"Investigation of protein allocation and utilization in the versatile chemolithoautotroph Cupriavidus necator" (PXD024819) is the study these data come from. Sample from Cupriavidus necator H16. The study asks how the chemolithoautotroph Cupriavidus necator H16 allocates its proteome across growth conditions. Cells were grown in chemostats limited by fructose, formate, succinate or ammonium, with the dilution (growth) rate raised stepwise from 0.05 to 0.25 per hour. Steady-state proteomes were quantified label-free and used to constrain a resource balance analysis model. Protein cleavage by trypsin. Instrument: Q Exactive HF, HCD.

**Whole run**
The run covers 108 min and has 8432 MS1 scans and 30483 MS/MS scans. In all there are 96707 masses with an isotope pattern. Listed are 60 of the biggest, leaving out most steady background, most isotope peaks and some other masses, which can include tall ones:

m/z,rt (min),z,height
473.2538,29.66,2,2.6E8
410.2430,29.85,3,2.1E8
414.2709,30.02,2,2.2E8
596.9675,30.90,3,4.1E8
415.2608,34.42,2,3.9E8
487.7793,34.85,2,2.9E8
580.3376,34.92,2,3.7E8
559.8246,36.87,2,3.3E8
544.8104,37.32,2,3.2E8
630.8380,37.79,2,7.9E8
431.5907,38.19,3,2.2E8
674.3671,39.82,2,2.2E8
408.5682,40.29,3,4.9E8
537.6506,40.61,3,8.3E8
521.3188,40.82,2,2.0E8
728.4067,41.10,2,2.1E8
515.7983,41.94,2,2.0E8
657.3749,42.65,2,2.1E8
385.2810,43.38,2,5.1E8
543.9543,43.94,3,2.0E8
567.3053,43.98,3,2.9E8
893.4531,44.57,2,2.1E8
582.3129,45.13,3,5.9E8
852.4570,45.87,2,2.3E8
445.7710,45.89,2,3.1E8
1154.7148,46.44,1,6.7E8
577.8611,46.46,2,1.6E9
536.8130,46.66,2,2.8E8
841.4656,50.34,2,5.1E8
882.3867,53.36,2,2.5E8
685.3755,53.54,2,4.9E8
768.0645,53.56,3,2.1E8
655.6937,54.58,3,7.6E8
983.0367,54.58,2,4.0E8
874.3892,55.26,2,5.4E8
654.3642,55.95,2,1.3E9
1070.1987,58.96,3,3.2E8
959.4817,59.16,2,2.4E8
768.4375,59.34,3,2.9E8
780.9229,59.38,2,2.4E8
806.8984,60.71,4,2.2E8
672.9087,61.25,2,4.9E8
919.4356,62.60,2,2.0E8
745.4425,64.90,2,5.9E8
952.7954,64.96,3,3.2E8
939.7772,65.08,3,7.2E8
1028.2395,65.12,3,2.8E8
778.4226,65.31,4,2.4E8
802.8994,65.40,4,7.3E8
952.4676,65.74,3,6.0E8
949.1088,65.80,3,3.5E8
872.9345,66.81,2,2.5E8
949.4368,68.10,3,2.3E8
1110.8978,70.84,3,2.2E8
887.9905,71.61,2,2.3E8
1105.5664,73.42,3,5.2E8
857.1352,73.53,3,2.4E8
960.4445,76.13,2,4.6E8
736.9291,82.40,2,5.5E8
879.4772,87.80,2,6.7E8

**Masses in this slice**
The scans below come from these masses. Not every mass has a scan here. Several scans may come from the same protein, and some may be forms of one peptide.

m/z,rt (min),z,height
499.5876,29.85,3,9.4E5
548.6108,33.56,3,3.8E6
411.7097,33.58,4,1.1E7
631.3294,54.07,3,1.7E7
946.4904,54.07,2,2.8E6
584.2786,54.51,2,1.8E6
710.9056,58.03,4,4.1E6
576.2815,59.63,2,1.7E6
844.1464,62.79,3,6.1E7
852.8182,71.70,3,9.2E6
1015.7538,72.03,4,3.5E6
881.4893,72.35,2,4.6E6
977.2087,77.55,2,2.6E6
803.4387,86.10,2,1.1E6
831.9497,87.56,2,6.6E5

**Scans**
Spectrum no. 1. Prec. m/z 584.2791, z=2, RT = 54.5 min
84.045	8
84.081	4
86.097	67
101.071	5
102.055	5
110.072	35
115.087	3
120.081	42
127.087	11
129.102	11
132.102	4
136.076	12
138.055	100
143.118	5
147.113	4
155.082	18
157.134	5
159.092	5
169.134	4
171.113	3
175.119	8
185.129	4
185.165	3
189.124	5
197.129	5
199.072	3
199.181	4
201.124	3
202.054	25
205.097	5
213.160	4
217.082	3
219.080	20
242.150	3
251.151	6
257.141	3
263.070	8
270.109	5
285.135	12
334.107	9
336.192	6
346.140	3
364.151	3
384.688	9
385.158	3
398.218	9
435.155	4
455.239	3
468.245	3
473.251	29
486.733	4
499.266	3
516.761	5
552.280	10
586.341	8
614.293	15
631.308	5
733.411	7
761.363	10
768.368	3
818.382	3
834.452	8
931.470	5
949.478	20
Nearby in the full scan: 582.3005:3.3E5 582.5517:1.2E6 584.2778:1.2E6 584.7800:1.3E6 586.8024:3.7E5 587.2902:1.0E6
Identified fragments: 132.102: y(1) +I, 189.124: y(2) +G, 336.192: y(3) +F, 473.251: y(4) +H, 586.341: y(5) +I, 733.411: y(6) +F, 834.452: y(7) +T, 949.478: y(8) +D, 219.080: b(2) +AM(+15.99), 334.107: b(3) +D, 435.155: b(4) +T, 171.113: y(2)-H2O, 455.239: y(4)-H2O, 931.470: y(8)-H2O, 155.082: b(2)-CH4SO, 270.109: b(3)-CH4SO, 631.308: b(6)-CH4SO, 768.368: b(7)-CH4SO, 552.280: precursor-CH4SO(2+), 199.072: internal DT-H2O, 205.097: internal FG, 217.082: internal DT, 251.151: internal IH, 257.141: internal HF-CO, 263.070: internal M(+15.99)D, 285.135: internal HF, 346.140: internal DTF-H2O, 364.151: internal DTF, 398.218: internal FIH, 499.266: internal TFIH, 86.097: imm. L/I, 110.072: imm. H, 120.081: imm. F
Call: AM(+15.99)DTFIHFGI
Posterior probability: 99%
Other contenders: none

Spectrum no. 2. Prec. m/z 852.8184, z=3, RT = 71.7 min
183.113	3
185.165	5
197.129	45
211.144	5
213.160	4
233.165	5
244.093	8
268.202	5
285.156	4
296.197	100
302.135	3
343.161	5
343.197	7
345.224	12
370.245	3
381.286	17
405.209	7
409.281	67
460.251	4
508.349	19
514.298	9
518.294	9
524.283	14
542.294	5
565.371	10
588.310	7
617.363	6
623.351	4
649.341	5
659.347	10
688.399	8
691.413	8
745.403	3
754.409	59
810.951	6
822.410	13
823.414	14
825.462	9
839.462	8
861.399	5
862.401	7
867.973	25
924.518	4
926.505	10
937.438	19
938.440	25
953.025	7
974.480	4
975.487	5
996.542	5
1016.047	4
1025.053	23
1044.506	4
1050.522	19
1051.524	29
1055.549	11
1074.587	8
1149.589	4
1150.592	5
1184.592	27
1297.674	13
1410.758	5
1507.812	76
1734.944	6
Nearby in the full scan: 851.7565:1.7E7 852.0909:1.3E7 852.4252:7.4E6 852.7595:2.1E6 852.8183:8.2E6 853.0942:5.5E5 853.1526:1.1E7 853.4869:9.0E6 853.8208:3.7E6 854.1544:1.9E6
Identified fragments: 405.209: y(3) +TER, 518.294: y(4) +L, 617.363: y(5) +V, 688.399: y(6) +A, 825.462: y(7) +H, 926.505: y(8) +T, 1055.549: y(9) +E, 1184.592: y(10) +E, 1297.674: y(11) +I, 649.341: y(11)(2+), 1410.758: y(12) +L, 1507.812: y(13) +P, 754.409: y(13)(2+), 810.951: y(14)(2+) +L, 839.462: y(15)(2+) +G, 1734.944: y(16) +G, 867.973: y(16)(2+), 924.518: y(17)(2+) +I, 953.025: y(18)(2+) +G, 996.542: y(19)(2+) +S, 1025.053: y(20)(2+) +G, 1074.587: y(21)(2+) +V, 197.129: b(2) +(+26.02)-IG, 296.197: b(3) +V, 409.281: b(4) +L, 508.349: b(5) +V, 565.371: b(6) +G, 745.403: y(13)-H2O(2+), 1016.047: y(20)-H2O(2+), 691.413: b(8)-H2O, 268.202: a(3), 381.286: a(4), 185.165: internal VL-CO, 211.144: internal LP, 213.160: internal VL, 285.156: internal GIGG
Call: (+26.02)-IGVLVGSGIGGLPLIEETHAVLTER
Posterior probability: 90%
Other contenders: none

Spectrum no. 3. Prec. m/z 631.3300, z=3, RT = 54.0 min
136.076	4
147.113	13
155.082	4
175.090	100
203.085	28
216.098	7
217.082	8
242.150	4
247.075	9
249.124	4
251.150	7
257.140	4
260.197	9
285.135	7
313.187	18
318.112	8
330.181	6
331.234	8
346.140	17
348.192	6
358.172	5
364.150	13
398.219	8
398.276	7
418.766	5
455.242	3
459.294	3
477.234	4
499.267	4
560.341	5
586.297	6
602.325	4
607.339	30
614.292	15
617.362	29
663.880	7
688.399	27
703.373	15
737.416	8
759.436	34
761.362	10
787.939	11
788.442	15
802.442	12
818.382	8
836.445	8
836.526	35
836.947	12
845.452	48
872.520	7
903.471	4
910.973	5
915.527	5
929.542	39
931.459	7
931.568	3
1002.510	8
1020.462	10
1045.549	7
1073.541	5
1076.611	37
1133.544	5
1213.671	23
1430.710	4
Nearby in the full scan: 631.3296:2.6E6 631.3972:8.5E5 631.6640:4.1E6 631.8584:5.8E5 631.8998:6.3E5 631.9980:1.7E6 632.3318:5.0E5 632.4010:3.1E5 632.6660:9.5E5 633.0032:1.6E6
Identified fragments: 147.113: y(1) +K, 260.197: y(2) +L, 331.234: y(3) +A, 459.294: y(4) +Q, 560.341: y(5) +T, 617.362: y(6) +G, 688.399: y(7) +A, 759.436: y(8) +A, 872.520: y(9) +I, 929.542: y(10) +G, 1076.611: y(11) +F, 1213.671: y(12) +H, 607.339: y(12)(2+), 663.880: y(13)(2+) +I, 737.416: y(14)(2+) +F, 787.939: y(15)(2+) +T, 845.452: y(16)(2+) +D, 910.973: y(17)(2+) +M, 203.085: b(2) +AM, 318.112: b(3) +D, 1020.462: b(9), 1133.544: b(10) +I, 836.445: y(16)-H2O(2+), 836.947: y(16)-NH3(2+), 175.090: a(2), 217.082: internal DT, 242.150: internal GIA, 247.075: internal MD, 249.124: internal TF, 251.150: internal IH, 257.140: internal HF-CO, 285.135: internal HF, 313.187: internal QAL, 346.140: internal DTF-H2O, 358.172: internal AGTQ, 364.150: internal DTF, 398.219: internal FIH, 455.242: internal IHFG, 477.234: internal DTFI, 499.267: internal TFIH, 788.442: y(15)(2+) 13C
Call: AMDTFIHFGIAAGTQALK
Posterior probability: 99%
Other contenders: none
Probably mixed in: ISFLVTADALGR (2+, m/z 631.86): 348.192: b(3), 602.325: y(6), 703.373: y(7), 802.442: y(8), 915.527: y(9)

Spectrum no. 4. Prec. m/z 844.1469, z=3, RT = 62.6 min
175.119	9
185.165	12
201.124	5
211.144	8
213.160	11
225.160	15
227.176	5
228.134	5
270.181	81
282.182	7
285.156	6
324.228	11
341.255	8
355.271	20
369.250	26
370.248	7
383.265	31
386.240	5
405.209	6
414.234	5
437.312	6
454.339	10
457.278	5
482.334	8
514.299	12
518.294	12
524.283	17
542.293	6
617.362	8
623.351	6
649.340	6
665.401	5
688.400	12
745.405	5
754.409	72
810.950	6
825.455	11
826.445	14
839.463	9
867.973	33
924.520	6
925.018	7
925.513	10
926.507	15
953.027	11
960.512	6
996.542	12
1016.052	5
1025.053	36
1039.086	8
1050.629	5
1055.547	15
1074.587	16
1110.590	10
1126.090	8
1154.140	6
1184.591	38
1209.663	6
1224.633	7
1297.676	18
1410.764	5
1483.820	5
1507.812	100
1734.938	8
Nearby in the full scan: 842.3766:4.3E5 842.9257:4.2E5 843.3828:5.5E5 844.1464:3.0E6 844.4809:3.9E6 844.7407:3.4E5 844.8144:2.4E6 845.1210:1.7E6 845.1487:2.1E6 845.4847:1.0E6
Compared with scan 2, the neutral mass is about 26.01 Da lighter. Recurring here: scan 2's y(15)(2+), y(16), y(16)(2+), y(17)(2+), y(18)(2+), y(19)(2+), y(20)(2+) and y(21)(2+). Shifted by that mass: that scan's b(3) to 270.181, b(4) to 383.265, b(5) to 482.334.
Identified fragments: 175.119: y(1) +R, 405.209: y(3) +TE, 518.294: y(4) +L, 617.362: y(5) +V, 688.400: y(6) +A, 825.455: y(7) +H, 926.507: y(8) +T, 1055.547: y(9) +E, 1184.591: y(10) +E, 1297.676: y(11) +I, 649.340: y(11)(2+), 1410.764: y(12) +L, 1507.812: y(13) +P, 754.409: y(13)(2+), 810.950: y(14)(2+) +L, 839.463: y(15)(2+) +G, 1734.938: y(16) +G, 867.973: y(16)(2+), 924.520: y(17)(2+) +I, 953.027: y(18)(2+) +G, 996.542: y(19)(2+) +S, 1025.053: y(20)(2+) +G, 1074.587: y(21)(2+) +V, 270.181: b(3) +IGV, 383.265: b(4) +L, 482.334: b(5) +V, 745.405: y(13)-H2O(2+), 1016.052: y(20)-H2O(2+), 665.401: b(8)-H2O, 355.271: a(4), 454.339: a(5), 185.165: internal VL-CO, 211.144: internal LP, 213.160: internal VL, 227.176: internal LI, 228.134: internal GIG, 285.156: internal GIGG, 324.228: internal LPL, 369.250: internal GVLV, 437.312: internal LPLI, 925.018: y(17)(2+) 13C, 925.513: y(17)(2+) 13C2
Call: IGVLVGSGIGGLPLIEETHAVLTER
Posterior probability: 99%
Other contenders: none

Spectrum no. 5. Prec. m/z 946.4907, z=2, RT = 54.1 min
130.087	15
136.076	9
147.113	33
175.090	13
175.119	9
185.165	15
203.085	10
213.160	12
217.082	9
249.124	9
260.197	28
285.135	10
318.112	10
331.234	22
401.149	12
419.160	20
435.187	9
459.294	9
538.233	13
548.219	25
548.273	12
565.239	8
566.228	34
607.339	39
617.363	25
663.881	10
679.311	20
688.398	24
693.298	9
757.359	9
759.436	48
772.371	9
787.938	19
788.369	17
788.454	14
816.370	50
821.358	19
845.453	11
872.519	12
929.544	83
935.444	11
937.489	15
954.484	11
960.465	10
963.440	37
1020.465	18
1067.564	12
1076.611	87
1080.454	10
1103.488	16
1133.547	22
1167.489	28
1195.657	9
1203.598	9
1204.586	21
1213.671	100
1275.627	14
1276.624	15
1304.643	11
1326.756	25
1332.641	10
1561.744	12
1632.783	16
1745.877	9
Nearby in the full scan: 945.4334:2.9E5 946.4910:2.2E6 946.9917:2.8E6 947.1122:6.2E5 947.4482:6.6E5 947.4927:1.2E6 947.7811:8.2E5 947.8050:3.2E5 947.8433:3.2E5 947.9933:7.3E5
The same neutral mass as scan 3, in a different charge state and at about the same time. Shared peaks include that scan's y(9), y(10), y(11), y(12), y(12)(2+), y(13)(2+), y(15)(2+) and y(16)(2+).
Identified fragments: 147.113: y(1) +K, 260.197: y(2) +L, 331.234: y(3) +A, 459.294: y(4) +Q, 617.363: y(6) +GT, 688.398: y(7) +A, 759.436: y(8) +A, 872.519: y(9) +I, 929.544: y(10) +G, 1076.611: y(11) +F, 1213.671: y(12) +H, 607.339: y(12)(2+), 1326.756: y(13) +I, 663.881: y(13)(2+), 787.938: y(15)(2+) +TF, 845.453: y(16)(2+) +D, 203.085: b(2) +AM, 318.112: b(3) +D, 419.160: b(4) +T, 566.228: b(5) +F, 679.311: b(6) +I, 816.370: b(7) +H, 963.440: b(8) +F, 1020.465: b(9) +G, 1133.547: b(10) +I, 1204.586: b(11) +A, 1275.627: b(12) +A, 1332.641: b(13) +G, 1561.744: b(15) +TQ, 1632.783: b(16) +A, 1745.877: b(17) +L, 130.087: y(1)-NH3, 1195.657: y(12)-H2O, 401.149: b(4)-H2O, 548.219: b(5)-H2O, 772.371: b(15)-H2O(2+), 175.090: a(2), 538.233: a(5), 935.444: a(8), 1304.643: a(13), 937.489: precursor-H2O(2+), 217.082: internal DT, 249.124: internal TF, 285.135: internal HF, 1276.624: b(12) 13C
Call: AMDTFIHFGIAAGTQALK
Posterior probability: 99%
Other contenders: none

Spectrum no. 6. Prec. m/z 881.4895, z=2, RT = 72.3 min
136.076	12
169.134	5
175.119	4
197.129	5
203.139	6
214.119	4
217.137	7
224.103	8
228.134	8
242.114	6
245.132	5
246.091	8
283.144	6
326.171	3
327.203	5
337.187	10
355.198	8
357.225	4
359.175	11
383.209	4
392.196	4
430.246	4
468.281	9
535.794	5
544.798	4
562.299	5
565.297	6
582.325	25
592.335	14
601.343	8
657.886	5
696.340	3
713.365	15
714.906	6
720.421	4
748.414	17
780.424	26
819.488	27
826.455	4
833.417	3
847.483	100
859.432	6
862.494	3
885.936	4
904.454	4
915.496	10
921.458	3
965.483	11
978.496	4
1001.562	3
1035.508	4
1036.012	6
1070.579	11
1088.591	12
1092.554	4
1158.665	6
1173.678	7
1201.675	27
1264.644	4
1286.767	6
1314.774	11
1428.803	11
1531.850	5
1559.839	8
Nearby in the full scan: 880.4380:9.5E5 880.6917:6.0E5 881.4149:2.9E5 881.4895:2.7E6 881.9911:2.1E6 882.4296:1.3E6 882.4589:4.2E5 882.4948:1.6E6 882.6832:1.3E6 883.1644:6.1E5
Identified fragments: 203.139: y(2) +IA, 915.496: y(9), 357.225: b(3) +RIS, 601.343: b(5) +PF, 748.414: b(6) +F, 847.483: b(7) +V, 1001.562: b(9) +PG, 1088.591: b(10) +S, 544.798: b(10)(2+), 1201.675: b(11) +I, 657.886: b(12)(2+) +I, 1428.803: b(13) +N, 714.906: b(13)(2+), 1559.839: b(14) +M, 780.424: b(14)(2+), 1070.579: b(10)-H2O, 535.794: b(10)-H2O(2+), 592.335: b(11)-H2O(2+), 720.421: a(6), 819.488: a(7), 1173.678: a(11), 1531.850: a(14), 169.134: internal VP-CO, 197.129: internal VP, 217.137: internal MI-CO, 224.103: internal PGS-H2O, 228.134: internal IN, 242.114: internal PGS, 245.132: internal MI, 246.091: internal NM, 355.198: internal PGSI, 359.175: internal INM, 392.196: internal PFF, 468.281: internal PGSII, 582.325: internal PGSIIN
Call: RISPFFVPGSIINMIA
Posterior probability: 99%
Other contenders: none

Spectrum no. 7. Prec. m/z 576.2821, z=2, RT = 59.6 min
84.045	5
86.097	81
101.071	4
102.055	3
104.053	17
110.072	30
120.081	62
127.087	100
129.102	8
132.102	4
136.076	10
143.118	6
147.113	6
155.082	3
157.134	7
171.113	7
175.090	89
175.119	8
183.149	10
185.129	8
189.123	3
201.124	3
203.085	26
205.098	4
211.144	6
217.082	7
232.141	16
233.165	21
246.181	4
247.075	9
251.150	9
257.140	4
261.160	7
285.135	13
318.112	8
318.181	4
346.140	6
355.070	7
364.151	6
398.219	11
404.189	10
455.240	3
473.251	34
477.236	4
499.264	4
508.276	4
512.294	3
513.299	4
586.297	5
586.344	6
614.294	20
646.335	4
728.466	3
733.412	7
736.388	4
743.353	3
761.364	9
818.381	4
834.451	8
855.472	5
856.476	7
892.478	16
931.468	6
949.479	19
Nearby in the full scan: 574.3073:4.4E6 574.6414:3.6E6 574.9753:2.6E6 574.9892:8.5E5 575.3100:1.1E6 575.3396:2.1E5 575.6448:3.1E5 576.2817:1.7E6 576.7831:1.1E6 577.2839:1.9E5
Compared with scan 1, the neutral mass is about 15.99 Da lighter. Shared peaks include that scan's y(1), y(2), y(4), y(7) and y(8). Moved by the same mass: that scan's b(2) to 203.085, b(3) to 318.112.
Identified fragments: 132.102: y(1) +I, 189.123: y(2) +G, 473.251: y(4) +HF, 834.451: y(7) +TFI, 949.479: y(8) +D, 203.085: b(2) +AM, 318.112: b(3) +D, 171.113: y(2)-H2O, 318.181: y(3)-H2O, 455.240: y(4)-H2O, 931.468: y(8)-H2O, 175.090: a(2), 205.098: internal FG, 217.082: internal DT, 233.165: internal FI-CO, 247.075: internal MD, 251.150: internal IH, 257.140: internal HF-CO, 261.160: internal FI, 285.135: internal HF, 346.140: internal DTF-H2O, 364.151: internal DTF, 398.219: internal FIH, 477.236: internal DTFI, 499.264: internal TFIH, 86.097: imm. L/I, 104.053: imm. M, 110.072: imm. H, 120.081: imm. F
Call: AMDTFIHFGI
Posterior probability: 99%
Other contenders: none

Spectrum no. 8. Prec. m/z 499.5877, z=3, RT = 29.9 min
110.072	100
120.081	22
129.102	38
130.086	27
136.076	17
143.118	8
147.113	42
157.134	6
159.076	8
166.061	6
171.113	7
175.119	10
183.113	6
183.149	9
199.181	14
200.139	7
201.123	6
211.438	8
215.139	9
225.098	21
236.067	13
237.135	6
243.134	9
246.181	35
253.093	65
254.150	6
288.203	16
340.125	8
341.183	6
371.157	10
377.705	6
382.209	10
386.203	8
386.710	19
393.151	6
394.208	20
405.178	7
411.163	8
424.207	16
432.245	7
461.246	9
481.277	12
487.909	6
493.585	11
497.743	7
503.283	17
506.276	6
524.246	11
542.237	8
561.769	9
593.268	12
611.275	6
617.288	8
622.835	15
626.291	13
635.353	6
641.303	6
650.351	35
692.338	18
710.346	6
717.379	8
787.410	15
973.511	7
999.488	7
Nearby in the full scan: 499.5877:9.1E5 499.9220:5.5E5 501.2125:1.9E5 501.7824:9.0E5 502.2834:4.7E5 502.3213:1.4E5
Identified fragments: 147.113: y(1) +K, 246.181: y(2) +V, 432.245: y(4) +GE, 503.283: y(5) +A, 650.351: y(6) +F, 787.410: y(7) +H, 394.208: y(7)(2+), 973.511: y(9) +SV, 622.835: y(12)(2+) +SAL, 461.246: y(13)(3+) +H, 253.093: b(2) +DH, 340.125: b(3) +S, 411.163: b(4) +A, 524.246: b(5) +L, 611.275: b(6) +S, 710.346: b(7) +V, 424.207: b(8)(2+) +H, 497.743: b(9)(2+) +F, 561.769: b(11)(2+) +AG, 626.291: b(12)(2+) +E, 129.102: y(1)-H2O, 130.086: y(1)-NH3, 393.151: b(4)-H2O, 593.268: b(6)-H2O, 692.338: b(7)-H2O, 617.288: b(12)-H2O(2+), 225.098: a(2), 493.585: precursor-H2O(3+), 159.076: internal SA, 183.113: internal LS-H2O, 201.123: internal LS, 237.135: internal VH, 405.178: internal FAGE, 110.072: imm. H, 120.081: imm. F
Call: DHSALSVHFAGEVK
Posterior probability: 99%
Other contenders: none

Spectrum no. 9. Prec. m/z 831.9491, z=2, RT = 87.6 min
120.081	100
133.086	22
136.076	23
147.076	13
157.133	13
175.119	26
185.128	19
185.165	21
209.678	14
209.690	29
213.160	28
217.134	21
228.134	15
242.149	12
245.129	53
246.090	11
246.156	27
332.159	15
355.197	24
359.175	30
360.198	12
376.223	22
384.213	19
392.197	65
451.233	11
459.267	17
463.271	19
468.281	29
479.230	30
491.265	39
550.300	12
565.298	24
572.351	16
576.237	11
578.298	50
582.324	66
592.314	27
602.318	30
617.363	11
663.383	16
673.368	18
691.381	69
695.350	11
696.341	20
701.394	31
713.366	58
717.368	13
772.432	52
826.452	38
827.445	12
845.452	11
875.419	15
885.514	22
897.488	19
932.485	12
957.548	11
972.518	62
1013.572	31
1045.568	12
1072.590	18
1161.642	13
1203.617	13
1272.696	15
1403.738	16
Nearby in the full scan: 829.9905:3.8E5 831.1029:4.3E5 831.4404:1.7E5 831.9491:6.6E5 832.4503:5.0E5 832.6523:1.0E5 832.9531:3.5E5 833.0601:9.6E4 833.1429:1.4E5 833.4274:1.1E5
Identified fragments: 147.076: y(2) +AG, 972.518: y(10), 592.314: b(5), 691.381: b(6) +V, 845.452: b(8) +PG, 932.485: b(9) +S, 1045.568: b(10) +I, 1272.696: b(12) +IN, 1403.738: b(13) +M, 242.149: y(3)-H2O, 673.368: b(6)-H2O, 827.445: b(8)-H2O, 663.383: a(6), 332.159: internal SPF, 355.197: internal PGSI, 359.175: internal INM, 392.197: internal PFF, 468.281: internal PGSII, 479.230: internal SPFF, 491.265: internal PFFV, 582.324: internal PGSIIN, 120.081: imm. F
Call: ISPFFVPGSIINMIAG
Posterior probability: 99%
Other contenders: none

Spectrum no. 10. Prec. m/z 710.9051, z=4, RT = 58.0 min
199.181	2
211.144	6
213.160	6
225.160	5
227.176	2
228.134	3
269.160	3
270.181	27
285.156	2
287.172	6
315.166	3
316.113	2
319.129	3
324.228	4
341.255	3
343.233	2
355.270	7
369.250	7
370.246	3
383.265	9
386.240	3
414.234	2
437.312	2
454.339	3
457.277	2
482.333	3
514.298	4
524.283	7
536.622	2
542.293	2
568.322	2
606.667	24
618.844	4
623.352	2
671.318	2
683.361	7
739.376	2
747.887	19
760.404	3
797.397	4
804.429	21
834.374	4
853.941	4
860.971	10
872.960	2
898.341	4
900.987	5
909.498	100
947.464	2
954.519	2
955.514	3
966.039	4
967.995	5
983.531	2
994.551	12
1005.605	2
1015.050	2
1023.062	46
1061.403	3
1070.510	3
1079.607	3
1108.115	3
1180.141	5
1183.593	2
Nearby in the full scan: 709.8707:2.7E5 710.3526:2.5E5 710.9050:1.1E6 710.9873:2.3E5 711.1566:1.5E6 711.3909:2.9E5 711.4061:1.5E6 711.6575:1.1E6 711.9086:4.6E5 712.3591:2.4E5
Compared with scan 4, this peptide measures about 310.17 Da heavier. The peaks in common include scan 4's b(3), b(4) and b(5). Moved by the same mass, divided by the ion's charge: that scan's y(11)(2+) to 804.429 (y(14)(2+) here), y(13)(2+) to 909.498 (y(16)(2+) here), y(14)(2+) to 966.039 (y(17)(2+) here), y(15)(2+) to 994.551 (y(18)(2+) here), y(16)(2+) to 1023.062 (y(19)(2+) here).
Identified fragments: 568.322: y(10)(2+), 618.844: y(11)(2+) +T, 683.361: y(12)(2+) +E, 747.887: y(13)(2+) +E, 804.429: y(14)(2+) +I, 536.622: y(14)(3+), 860.971: y(15)(2+) +L, 909.498: y(16)(2+) +P, 606.667: y(16)(3+), 966.039: y(17)(2+) +L, 994.551: y(18)(2+) +G, 1023.062: y(19)(2+) +G, 1079.607: y(20)(2+) +I, 1108.115: y(21)(2+) +G, 1180.141: y(23)(2+) +GS, 270.181: b(3) +IGV, 383.265: b(4) +L, 482.333: b(5) +V, 739.376: y(13)-NH3(2+), 900.987: y(16)-NH3(2+), 1005.605: b(12)-H2O, 355.270: a(4), 454.339: a(5), 199.181: internal LI-CO, 211.144: internal LP, 213.160: internal VL, 227.176: internal LI, 228.134: internal GIG, 285.156: internal GIGG, 315.166: internal GSGI, 324.228: internal LPL, 369.250: internal GVLV, 437.312: internal LPLI
Call: IGVLVGSGIGGLPLIEETHAVLTERGPR
Posterior probability: 99%
Other contenders: none

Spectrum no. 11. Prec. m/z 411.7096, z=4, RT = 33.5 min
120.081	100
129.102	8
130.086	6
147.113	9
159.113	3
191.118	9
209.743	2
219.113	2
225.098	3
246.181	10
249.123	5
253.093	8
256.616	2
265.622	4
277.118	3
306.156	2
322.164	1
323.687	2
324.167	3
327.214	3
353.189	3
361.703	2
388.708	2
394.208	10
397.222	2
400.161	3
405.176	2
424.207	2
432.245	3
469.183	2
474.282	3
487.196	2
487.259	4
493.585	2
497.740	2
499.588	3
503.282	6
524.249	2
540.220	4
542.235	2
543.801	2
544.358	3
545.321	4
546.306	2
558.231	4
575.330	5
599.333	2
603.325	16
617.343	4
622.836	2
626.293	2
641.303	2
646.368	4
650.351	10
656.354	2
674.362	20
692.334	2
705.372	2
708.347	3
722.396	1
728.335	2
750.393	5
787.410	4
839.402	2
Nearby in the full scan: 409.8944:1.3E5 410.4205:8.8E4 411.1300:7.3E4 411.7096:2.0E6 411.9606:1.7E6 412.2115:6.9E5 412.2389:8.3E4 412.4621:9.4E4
Relative to scan 8, this peptide measures about 147.07 Da heavier. Recurring here: scan 8's y(1), y(2), y(4), y(5), y(6), y(7), y(7)(2+) and y(12)(2+). Shifted by that mass, divided by the ion's charge: that scan's b(2) to 400.161 (b(3) here), b(3) to 487.196 (b(4) here), b(4) to 558.231 (b(5) here), b(8)(2+) to 497.740 (b(9)(2+) here).
Identified fragments: 147.113: y(1) +K, 246.181: y(2) +V, 432.245: y(4) +GE, 503.282: y(5) +A, 650.351: y(6) +F, 787.410: y(7) +H, 394.208: y(7)(2+), 487.259: y(9)(2+) +SV, 543.801: y(10)(2+) +L, 622.836: y(12)(2+) +SA, 499.588: y(14)(3+) +DH, 400.161: b(3) +FDH, 487.196: b(4) +S, 558.231: b(5) +A, 497.740: b(9)(2+), 129.102: y(1)-H2O, 130.086: y(1)-NH3, 469.183: b(4)-H2O, 540.220: b(5)-H2O, 839.402: b(8)-H2O, 626.293: b(12)-H2O(2+), 191.118: internal FA-CO, 219.113: internal FA, 225.098: internal HS, 253.093: internal DH, 306.156: internal SVH-H2O, 324.167: internal SVH, 405.176: internal FAGE, 120.081: imm. F
Call: FDHSALSVHFAGEVK
Posterior probability: 99%
Other contenders: none

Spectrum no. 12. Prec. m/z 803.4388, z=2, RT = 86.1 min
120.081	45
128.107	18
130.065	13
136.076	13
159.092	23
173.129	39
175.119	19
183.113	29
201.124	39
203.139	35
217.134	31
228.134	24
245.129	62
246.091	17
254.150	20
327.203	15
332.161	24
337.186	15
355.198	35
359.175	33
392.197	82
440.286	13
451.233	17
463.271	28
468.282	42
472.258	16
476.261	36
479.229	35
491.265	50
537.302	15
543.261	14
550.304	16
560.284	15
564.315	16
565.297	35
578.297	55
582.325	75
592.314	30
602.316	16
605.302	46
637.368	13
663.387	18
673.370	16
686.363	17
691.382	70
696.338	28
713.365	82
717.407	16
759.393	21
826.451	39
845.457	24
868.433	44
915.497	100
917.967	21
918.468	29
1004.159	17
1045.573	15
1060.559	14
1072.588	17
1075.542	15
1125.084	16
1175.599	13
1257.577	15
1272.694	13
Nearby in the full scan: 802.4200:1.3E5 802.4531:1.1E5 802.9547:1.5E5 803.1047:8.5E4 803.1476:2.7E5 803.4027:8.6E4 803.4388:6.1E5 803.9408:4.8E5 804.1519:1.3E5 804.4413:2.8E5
Compared with scan 9, the neutral mass is about 57.02 Da lighter. Recurring here: scan 9's b(5), b(6), b(8), b(10) and b(12). Shifted by that mass: that scan's y(10) to 915.497 (y(9) here).
Identified fragments: 203.139: y(2) +IA, 915.497: y(9), 201.124: b(2) +IS, 592.314: b(5) +PFF, 691.382: b(6) +V, 845.457: b(8) +PG, 1045.573: b(10) +SI, 1272.694: b(12) +IN, 183.113: b(2)-H2O, 673.370: b(6)-H2O, 173.129: a(2), 564.315: a(5), 663.387: a(6), 254.150: internal VPG, 332.161: internal SPF, 355.198: internal PGSI, 359.175: internal INM, 392.197: internal PFF, 468.282: internal PGSII, 472.258: internal IINM, 479.229: internal SPFF, 491.265: internal PFFV, 582.325: internal PGSIIN, 120.081: imm. F
Call: ISPFFVPGSIINMIA
Posterior probability: 99%
Other contenders: none

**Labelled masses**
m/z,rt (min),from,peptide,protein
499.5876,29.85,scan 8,DHSALSVHFAGEVK,fabF
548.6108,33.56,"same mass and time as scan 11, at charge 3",FDHSALSVHFAGEVK,fabF
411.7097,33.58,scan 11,FDHSALSVHFAGEVK,fabF
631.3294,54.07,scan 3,AMDTFIHFGIAAGTQALK,fabF
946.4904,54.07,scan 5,AMDTFIHFGIAAGTQALK,fabF
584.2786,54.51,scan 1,AM(+15.99)DTFIHFGI,fabF
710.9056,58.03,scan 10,IGVLVGSGIGGLPLIEETHAVLTERGPR,fabF
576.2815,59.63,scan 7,AMDTFIHFGI,fabF
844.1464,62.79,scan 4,IGVLVGSGIGGLPLIEETHAVLTER,fabF
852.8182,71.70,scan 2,(+26.02)-IGVLVGSGIGGLPLIEETHAVLTER,fabF
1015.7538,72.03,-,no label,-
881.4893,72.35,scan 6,RISPFFVPGSIINMIA,fabF
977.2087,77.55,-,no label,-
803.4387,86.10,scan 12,ISPFFVPGSIINMIA,fabF
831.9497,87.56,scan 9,ISPFFVPGSIINMIAG,fabF

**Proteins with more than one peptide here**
- Scans 1, 2, 3, 4, 5, 6, 7, 8, 9, 10, 11 and 12: 9 peptides of 3-oxoacyl-[acyl-carrier-protein] synthase 2 (fabF, Q0K8M3). These scans cover residues 41-55, 70-87 and 101-145 of its 410 residues.